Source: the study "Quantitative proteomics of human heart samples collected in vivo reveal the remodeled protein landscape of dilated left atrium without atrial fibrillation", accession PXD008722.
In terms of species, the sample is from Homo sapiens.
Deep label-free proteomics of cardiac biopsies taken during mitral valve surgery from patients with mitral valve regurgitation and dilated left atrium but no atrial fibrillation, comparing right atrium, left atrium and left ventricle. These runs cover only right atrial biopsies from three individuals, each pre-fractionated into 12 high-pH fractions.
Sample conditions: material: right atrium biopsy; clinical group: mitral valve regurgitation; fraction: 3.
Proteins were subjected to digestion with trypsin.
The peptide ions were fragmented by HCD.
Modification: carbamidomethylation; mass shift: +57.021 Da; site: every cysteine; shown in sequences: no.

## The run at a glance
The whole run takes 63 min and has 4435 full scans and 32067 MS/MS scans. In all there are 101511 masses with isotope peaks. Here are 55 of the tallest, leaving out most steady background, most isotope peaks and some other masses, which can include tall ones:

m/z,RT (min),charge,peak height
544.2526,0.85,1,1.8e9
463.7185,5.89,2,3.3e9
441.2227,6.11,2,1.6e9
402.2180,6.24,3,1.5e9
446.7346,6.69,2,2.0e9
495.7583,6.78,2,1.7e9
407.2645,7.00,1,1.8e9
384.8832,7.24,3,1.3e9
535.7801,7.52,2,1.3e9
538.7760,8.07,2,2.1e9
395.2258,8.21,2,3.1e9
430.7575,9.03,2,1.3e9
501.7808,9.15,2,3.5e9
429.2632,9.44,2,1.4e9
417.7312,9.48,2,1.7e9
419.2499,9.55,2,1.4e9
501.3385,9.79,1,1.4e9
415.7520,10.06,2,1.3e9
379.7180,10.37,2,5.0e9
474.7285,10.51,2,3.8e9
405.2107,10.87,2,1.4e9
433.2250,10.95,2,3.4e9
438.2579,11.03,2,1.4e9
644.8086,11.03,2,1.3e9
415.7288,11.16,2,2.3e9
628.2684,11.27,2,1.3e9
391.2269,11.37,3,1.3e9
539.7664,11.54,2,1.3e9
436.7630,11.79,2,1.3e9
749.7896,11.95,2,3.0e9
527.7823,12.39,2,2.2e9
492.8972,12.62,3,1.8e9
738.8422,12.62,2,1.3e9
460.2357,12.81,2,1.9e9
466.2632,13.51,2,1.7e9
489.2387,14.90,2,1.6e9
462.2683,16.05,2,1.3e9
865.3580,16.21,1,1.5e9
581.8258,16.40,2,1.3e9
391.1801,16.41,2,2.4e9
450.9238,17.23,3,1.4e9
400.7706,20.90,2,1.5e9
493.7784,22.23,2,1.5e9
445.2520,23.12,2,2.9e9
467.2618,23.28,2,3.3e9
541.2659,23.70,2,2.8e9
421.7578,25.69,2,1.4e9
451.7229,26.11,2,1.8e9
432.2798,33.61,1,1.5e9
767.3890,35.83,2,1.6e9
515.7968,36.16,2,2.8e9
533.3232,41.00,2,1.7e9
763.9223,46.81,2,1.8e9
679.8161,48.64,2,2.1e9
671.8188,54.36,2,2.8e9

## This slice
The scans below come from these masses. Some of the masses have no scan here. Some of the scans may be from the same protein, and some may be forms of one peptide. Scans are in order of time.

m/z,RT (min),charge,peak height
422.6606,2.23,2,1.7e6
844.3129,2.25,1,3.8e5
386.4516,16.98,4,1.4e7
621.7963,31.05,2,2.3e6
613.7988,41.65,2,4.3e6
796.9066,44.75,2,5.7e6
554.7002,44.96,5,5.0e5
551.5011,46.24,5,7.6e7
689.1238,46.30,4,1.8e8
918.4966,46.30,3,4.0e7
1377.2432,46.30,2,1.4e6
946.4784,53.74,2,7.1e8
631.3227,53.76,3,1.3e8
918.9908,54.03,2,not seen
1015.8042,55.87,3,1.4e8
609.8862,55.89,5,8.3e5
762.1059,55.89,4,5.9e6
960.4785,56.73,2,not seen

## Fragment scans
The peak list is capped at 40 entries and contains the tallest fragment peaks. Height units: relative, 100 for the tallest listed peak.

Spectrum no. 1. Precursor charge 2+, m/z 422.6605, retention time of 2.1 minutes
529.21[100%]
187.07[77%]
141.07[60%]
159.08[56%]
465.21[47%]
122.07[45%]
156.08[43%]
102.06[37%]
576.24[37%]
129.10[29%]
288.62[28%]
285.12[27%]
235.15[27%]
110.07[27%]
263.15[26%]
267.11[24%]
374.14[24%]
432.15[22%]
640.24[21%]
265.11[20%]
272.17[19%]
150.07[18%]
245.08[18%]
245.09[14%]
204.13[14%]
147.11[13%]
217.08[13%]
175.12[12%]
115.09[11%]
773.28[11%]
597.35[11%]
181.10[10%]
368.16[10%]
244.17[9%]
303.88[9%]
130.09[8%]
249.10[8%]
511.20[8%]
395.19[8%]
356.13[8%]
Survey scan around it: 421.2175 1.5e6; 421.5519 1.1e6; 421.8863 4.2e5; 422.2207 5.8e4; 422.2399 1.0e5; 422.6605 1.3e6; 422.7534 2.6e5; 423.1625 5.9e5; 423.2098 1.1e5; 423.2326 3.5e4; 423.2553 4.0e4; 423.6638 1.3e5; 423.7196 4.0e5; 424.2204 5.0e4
Peak identities:
ion	m/z
imm(E)	102.06
imm(H)	110.07
y1	156.08
a2	159.08
b2	187.07
internal-DE-CO	217.08
internal-DE	245.08
internal-PM(ox)	245.09
y4++	265.11
y2-H2O	267.11
y2	285.12
internal-EPM(ox)-H2O	356.13
y3-CH4SO	368.16
internal-EPM(ox)	374.14
y3	432.15
y4-CH4SO	465.21
y4-H2O	511.20
y4	529.21
y5-H2O	640.24
y6	773.28
Best match: ADEPM(ox)EH
Match confidence: 0.99
Source protein: Proteasome subunit alpha type-1 (PSMA1, P25786)

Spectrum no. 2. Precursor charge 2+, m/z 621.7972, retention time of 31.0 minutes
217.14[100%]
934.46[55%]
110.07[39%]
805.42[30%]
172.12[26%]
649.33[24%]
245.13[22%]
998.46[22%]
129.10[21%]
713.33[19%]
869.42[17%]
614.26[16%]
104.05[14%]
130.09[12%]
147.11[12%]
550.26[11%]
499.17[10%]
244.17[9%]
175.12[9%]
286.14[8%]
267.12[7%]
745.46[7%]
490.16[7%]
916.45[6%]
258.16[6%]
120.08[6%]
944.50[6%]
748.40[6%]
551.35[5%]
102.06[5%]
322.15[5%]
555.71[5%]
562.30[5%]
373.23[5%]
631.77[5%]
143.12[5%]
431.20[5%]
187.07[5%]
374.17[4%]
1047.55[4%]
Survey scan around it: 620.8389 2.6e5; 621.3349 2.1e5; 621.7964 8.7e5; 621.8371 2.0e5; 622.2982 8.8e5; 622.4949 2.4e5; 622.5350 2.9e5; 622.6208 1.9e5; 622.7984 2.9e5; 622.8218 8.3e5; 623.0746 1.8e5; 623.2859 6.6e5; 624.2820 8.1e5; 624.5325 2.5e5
Peak identities:
ion	m/z
imm(E)	102.06
imm(M)	104.05
y1	175.12
a2	217.14
b2	245.13
y2-CH4SO	258.16
internal-EGV	286.14
y2	322.15
b3	374.17
b4	431.20
y4-CH4SO	550.26
y4	614.26
y5-CH4SO	649.33
y5	713.33
y6-CH4SO	748.40
y7-CH4SO	805.42
y7	869.42
y8-CH4SO	934.46
y8	998.46
y9-CH4SO	1047.55
Best match: MIEGVVYEM(ox)R
Match confidence: 0.99
Source protein: Myosin-binding protein C, cardiac-type (MYBPC3, Q14896)

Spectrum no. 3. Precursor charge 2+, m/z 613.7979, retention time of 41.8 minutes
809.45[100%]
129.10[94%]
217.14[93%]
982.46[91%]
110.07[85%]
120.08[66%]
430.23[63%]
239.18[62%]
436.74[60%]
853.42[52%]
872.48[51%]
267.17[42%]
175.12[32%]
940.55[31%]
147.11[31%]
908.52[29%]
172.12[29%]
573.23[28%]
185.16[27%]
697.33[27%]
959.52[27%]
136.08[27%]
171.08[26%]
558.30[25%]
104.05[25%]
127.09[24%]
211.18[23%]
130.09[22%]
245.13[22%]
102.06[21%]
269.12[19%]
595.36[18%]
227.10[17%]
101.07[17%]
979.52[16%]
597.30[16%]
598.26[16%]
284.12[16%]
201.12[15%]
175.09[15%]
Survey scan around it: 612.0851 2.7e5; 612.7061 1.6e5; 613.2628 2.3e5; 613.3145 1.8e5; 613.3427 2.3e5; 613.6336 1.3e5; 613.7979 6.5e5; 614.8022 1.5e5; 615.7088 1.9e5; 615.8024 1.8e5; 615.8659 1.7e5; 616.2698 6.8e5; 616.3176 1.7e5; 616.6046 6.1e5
Relative to scan 2, the neutral mass is about 16.00 Da lighter. Recurring here: scan 2's b2 and y1. Moved by the same mass: scan 2's y4 to 598.26, y5 to 697.33, y7 to 853.42, y8 to 982.46.
Peak identities:
ion	m/z
imm(E)	102.06
imm(M)	104.05
imm(Y)	136.08
y1	175.12
a2	217.14
b2	245.13
y4	598.26
y5	697.33
y7	853.42
y8	982.46
Best match: MIEGVVYEMR
Match confidence: 0.99
Source protein: Myosin-binding protein C, cardiac-type (MYBPC3, Q14896)

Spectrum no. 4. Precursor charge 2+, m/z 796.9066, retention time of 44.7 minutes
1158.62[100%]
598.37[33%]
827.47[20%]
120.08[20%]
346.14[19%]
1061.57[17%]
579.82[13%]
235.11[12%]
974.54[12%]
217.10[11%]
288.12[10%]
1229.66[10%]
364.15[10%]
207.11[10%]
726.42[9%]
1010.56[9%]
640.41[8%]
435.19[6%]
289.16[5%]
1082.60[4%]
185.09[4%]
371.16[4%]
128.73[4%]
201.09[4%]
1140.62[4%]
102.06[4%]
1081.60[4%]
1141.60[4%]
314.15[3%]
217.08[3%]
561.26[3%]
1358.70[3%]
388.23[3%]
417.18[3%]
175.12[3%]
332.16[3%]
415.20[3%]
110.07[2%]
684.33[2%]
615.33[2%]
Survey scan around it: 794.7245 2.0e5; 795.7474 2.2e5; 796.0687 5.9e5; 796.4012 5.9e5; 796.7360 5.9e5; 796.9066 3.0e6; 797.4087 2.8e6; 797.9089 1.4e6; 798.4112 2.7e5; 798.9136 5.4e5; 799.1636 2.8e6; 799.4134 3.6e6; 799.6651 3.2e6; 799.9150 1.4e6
Peak identities:
ion	m/z
imm(E)	102.06
imm(F)	120.08
y1	175.12
internal-PS	185.09
internal-EA	201.09
a2	207.11
internal-SE	217.08
b2-H2O	217.10
b2	235.11
internal-SEA	288.12
y2	289.16
internal-PSF-H2O	314.15
internal-PSF	332.16
b3-H2O	346.14
b3	364.15
y3	388.23
b4-H2O	417.18
b4	435.19
internal-PSFTQ	561.26
y10++	579.82
y5	598.37
y11++	615.33
y6	726.42
y7	827.47
y8	974.54
y9	1061.57
y10-H2O	1140.62
y10-NH3	1141.60
y10	1158.62
y11	1229.66
y12	1358.70
Best match: FSEAPSFTQPLVNR
Match confidence: 0.99
Source protein: Myosin-binding protein C, cardiac-type (MYBPC3, Q14896)

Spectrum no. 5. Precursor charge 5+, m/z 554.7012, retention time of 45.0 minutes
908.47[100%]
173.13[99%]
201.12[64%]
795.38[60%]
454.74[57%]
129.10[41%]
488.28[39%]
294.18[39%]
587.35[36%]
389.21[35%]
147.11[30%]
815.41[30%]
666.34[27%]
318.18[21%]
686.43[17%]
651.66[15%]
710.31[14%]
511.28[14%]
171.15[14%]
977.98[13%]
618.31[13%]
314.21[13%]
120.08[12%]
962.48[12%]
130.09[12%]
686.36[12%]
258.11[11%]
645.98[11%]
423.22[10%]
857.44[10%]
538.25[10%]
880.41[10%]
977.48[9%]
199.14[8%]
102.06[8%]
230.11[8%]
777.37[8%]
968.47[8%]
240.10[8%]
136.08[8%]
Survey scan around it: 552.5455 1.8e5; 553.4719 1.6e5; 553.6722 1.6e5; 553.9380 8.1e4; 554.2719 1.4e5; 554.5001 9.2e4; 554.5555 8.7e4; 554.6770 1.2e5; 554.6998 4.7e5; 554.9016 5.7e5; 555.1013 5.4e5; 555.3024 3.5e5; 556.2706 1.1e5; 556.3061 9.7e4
Peak identities:
ion	m/z
imm(E)	102.06
y1-H2O	129.10
y1-NH3	130.09
y1	147.11
a2	230.11
b2-H2O	240.10
b2	258.11
y6++	294.18
internal-TIV	314.21
y3	318.18
y4	389.21
y5	488.28
y6	587.35
b17-NH3++	977.48
b17-NH3++ iso1	977.98
Best match: QEPPKIHLDCP(ox)GRIPDTIVVVAGNK
Match confidence: 0.25
Source protein: Myosin-binding protein C, cardiac-type (MYBPC3, Q14896), if the peptide is right

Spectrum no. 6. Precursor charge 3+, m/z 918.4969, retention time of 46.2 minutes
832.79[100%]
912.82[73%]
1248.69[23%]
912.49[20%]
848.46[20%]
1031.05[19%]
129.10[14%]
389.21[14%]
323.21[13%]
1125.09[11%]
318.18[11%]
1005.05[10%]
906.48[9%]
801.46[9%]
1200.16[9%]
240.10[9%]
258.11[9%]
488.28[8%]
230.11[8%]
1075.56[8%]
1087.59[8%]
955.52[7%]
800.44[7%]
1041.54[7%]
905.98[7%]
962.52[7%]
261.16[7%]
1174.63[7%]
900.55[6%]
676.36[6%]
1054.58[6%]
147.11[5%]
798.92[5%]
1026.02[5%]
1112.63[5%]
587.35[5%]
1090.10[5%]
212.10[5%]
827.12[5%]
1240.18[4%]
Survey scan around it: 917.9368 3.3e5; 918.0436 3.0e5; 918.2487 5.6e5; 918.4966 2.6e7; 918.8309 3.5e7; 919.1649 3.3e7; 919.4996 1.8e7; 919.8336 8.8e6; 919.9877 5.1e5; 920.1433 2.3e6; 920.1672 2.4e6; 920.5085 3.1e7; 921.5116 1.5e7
Peak identities:
ion	m/z
y1-H2O	129.10
y1	147.11
a2	230.11
b2-H2O	240.10
b2	258.11
y2	261.16
y3	318.18
internal-PPK	323.21
y4	389.21
y5	488.28
y6	587.35
b6-NH3	676.36
y22+++	800.44
y23+++	832.79
y16++	848.46
y9	900.55
y17++	905.98
y17++ iso1	906.48
prec-H2O+++	912.49
prec-NH3+++	912.82
y18++	962.52
b18-NH3++	1026.02
y19++	1031.05
b9-NH3	1041.54
b19-NH3++	1075.56
y20++	1087.59
y11	1112.63
b20-NH3++	1125.09
b21-NH3++	1174.63
y22++	1200.16
y23-NH3++	1240.18
y23++	1248.69
Best match: QEPPKIHLDCPGRIPDTIVVVAGNK
Match confidence: 0.99
Source protein: Myosin-binding protein C, cardiac-type (MYBPC3, Q14896)

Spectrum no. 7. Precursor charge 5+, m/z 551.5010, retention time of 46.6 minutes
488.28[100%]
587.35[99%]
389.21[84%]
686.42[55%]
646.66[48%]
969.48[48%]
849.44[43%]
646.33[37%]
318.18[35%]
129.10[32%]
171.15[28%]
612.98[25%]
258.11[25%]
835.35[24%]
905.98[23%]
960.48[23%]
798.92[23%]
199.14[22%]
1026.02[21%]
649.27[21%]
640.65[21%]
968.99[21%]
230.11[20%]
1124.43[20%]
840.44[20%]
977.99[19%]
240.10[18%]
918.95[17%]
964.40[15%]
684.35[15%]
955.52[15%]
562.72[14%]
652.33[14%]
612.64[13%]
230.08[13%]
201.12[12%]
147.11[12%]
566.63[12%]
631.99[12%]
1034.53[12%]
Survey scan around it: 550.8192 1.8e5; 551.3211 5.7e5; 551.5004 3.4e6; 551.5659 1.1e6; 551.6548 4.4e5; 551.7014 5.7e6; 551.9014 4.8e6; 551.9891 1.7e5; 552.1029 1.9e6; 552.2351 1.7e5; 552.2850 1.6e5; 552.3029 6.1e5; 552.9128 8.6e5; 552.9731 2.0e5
The same neutral mass as scan 6, in a different charge state and at about the same time. Shared peaks include scan 6's b2, y1, y3, y4, y5, y6 and y17++.
Peak identities:
ion	m/z
y1-H2O	129.10
y1	147.11
internal-VV-CO	171.15
internal-VV	199.14
a2	230.11
b2-H2O	240.10
b2	258.11
y3	318.18
y4	389.21
y5	488.28
y6	587.35
b17+++	652.33
y7	686.42
y17++	905.98
b16-NH3++	918.95
b17-H2O++	968.99
b17-NH3++	969.48
b17++	977.99
b18-NH3++	1026.02
b18++	1034.53
Best match: QEPPKIHLDCPGRIPDTIVVVAGNK
Match confidence: 0.90
Source protein: Myosin-binding protein C, cardiac-type (MYBPC3, Q14896)

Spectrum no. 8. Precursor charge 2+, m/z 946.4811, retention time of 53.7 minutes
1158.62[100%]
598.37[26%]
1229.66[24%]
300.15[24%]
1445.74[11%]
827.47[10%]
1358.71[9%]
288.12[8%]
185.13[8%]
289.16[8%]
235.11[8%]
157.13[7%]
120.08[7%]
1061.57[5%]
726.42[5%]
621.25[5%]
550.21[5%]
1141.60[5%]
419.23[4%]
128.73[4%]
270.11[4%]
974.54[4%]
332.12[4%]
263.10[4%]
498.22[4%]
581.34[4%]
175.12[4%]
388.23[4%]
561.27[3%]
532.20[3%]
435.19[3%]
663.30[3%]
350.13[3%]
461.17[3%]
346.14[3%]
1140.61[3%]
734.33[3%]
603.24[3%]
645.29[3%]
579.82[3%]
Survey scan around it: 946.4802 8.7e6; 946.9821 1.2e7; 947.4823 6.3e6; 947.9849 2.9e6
Relative to scan 4, the neutral mass is about 299.15 Da heavier. Shared peaks include scan 4's y6, y7, y8, y9, y10, y10++, y11 and y12. Shifted by that mass: scan 4's b3 to 663.30 (b6 here), b4 to 734.33 (b7 here).
Peak identities:
ion	m/z
imm(F)	120.08
a2	157.13
y1	175.12
b2	185.13
internal-FS	235.11
internal-DF	263.10
internal-SEA-H2O	270.11
internal-SEA	288.12
y2	289.16
b3	300.15
internal-DFS-H2O	332.12
internal-DFS	350.13
y3	388.23
internal-FSEA	435.19
internal-PSFTQ	561.27
y10++	579.82
y5-NH3	581.34
y5	598.37
b6-H2O	645.29
b6	663.30
y6	726.42
b7	734.33
y7	827.47
y8	974.54
y9	1061.57
y10-H2O	1140.61
y10-NH3	1141.60
y10	1158.62
y11	1229.66
y12	1358.71
y13	1445.74
Best match: ALDFSEAPSFTQPLVNR
Match confidence: 0.99
Source protein: Myosin-binding protein C, cardiac-type (MYBPC3, Q14896)

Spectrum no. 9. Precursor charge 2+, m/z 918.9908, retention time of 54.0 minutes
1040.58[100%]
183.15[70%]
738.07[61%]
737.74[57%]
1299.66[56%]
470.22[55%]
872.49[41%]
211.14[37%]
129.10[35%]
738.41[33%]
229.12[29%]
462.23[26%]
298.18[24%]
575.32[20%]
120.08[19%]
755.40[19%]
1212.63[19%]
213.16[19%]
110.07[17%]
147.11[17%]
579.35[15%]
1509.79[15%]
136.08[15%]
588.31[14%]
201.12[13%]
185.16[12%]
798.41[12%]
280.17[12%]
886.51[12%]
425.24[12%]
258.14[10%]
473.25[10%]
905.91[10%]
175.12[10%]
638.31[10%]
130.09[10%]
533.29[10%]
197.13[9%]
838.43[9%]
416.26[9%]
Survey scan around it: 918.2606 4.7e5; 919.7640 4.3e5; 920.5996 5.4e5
Peak identities:
ion	m/z
y1-H2O	129.10
y1-NH3	130.09
y1	147.11
a2	201.12
b2	229.12
y2-H2O	258.14
internal-PIS-H2O	280.17
internal-PIS	298.18
b4	425.24
y3	462.23
internal-PISGD	470.22
y4	575.32
internal-PAPTVI	579.35
y14++	755.40
y7	872.49
y9	1040.58
y11	1212.63
y12	1299.66
y14	1509.79
Best match: LDVPISGDPAPTVIWQ(deam)K
Match confidence: 0.98
Source protein: Myosin-binding protein C, cardiac-type (MYBPC3, Q14896)

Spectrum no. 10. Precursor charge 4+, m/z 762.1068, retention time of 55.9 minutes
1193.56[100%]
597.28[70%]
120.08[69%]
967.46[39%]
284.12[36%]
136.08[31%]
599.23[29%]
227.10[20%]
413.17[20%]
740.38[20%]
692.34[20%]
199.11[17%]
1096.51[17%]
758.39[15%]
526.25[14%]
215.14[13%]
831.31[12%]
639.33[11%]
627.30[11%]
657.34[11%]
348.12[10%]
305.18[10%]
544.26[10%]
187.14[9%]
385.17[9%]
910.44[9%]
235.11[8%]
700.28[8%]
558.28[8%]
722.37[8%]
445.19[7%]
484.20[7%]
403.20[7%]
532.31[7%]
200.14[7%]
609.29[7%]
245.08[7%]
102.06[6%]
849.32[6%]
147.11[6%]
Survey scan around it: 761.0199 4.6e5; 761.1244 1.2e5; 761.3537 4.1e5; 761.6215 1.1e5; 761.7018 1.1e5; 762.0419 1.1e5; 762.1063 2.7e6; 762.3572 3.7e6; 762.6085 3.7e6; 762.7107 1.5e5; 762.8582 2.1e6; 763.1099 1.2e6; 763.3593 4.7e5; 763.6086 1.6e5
Peak identities:
ion	m/z
imm(E)	102.06
imm(F)	120.08
imm(Y)	136.08
y1	147.11
a2	187.14
internal-TP	199.11
y2-H2O	200.14
b2	215.14
internal-PE	227.10
internal-SF	235.11
internal-DE	245.08
internal-PAD	284.12
y3	305.18
internal-TPAD	385.17
internal-PADE	413.17
internal-TIDD	445.19
internal-PADEA	484.20
y5	532.31
b5	558.28
y11++	597.28
internal-PADEAD	599.23
b6-H2O	639.33
b6	657.34
y6	692.34
b7-H2O	740.38
b7	758.39
y8	910.44
y9	967.46
y10	1096.51
y11	1193.56
Best match: LTIDDVTPADEADYSFVPEGFACNLSAK
Match confidence: 0.90
Source protein: Myosin-binding protein C, cardiac-type (MYBPC3, Q14896)

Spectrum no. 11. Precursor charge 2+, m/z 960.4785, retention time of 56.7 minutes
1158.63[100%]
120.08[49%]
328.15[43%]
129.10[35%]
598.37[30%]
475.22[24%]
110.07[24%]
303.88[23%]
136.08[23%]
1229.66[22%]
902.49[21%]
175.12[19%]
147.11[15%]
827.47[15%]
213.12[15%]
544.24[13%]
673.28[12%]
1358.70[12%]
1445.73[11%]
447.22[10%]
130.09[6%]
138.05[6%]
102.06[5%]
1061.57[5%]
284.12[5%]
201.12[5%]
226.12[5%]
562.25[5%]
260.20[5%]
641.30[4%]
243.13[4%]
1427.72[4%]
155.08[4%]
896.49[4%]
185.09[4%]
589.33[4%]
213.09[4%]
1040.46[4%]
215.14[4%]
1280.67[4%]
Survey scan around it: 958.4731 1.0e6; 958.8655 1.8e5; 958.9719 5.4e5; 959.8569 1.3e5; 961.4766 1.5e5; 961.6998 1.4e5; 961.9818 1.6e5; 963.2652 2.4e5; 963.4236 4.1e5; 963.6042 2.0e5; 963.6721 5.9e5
Compared with scan 8, the neutral mass is about 27.99 Da heavier. Recurring here: scan 8's y1, y5, y7, y9, y10, y11, y12 and y13. Shifted by that mass: that scan's b2 to 213.12, b3 to 328.15.
Peak identities:
ion	m/z
imm(E)	102.06
imm(F)	120.08
y1	175.12
internal-PS	185.09
b2	213.12
internal-QP	226.12
b3	328.15
a4	447.22
b4	475.22
b5-H2O	544.24
b5	562.25
y5	598.37
b6-H2O	673.28
y7	827.47
y9	1061.57
y10	1158.63
y11	1229.66
y12	1358.70
y13-H2O	1427.72
y13	1445.73
Best match: (fo)-ALDFSEAPSFTQPLVNR
Match confidence: 0.90
Source protein: Myosin-binding protein C, cardiac-type (MYBPC3, Q14896)

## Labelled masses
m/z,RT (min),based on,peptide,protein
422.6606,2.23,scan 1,ADEPM(ox)EH,PSMA1
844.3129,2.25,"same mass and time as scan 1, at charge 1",ADEPM(ox)EH,PSMA1
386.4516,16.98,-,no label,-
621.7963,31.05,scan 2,MIEGVVYEM(ox)R,MYBPC3
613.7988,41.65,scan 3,MIEGVVYEMR,MYBPC3
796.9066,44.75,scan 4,FSEAPSFTQPLVNR,MYBPC3
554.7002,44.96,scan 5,QEPPKIHLDCP(ox)GRIPDTIVVVAGNK (only a guess),"MYBPC3, if the peptide is right"
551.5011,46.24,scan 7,QEPPKIHLDCPGRIPDTIVVVAGNK,MYBPC3
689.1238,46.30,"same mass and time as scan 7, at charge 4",QEPPKIHLDCPGRIPDTIVVVAGNK,MYBPC3
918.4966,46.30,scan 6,QEPPKIHLDCPGRIPDTIVVVAGNK,MYBPC3
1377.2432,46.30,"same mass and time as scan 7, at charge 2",QEPPKIHLDCPGRIPDTIVVVAGNK,MYBPC3
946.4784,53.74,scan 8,ALDFSEAPSFTQPLVNR,MYBPC3
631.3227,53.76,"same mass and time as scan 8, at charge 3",ALDFSEAPSFTQPLVNR,MYBPC3
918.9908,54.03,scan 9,LDVPISGDPAPTVIWQ(deam)K,MYBPC3
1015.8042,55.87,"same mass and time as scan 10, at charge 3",LTIDDVTPADEADYSFVPEGFACNLSAK,MYBPC3
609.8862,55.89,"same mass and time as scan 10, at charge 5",LTIDDVTPADEADYSFVPEGFACNLSAK,MYBPC3
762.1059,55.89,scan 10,LTIDDVTPADEADYSFVPEGFACNLSAK,MYBPC3
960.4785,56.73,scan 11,(fo)-ALDFSEAPSFTQPLVNR,MYBPC3

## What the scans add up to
- Scans 2, 3, 4, 6, 7, 8, 9, 10 and 11: 6 peptides of Myosin-binding protein C, cardiac-type (MYBPC3, Q14896). These scans cover residues 601-628, 642-666, 669-685, 836-845 and 1174-1190 of its 1274 residues. Scan 5 may belong here too.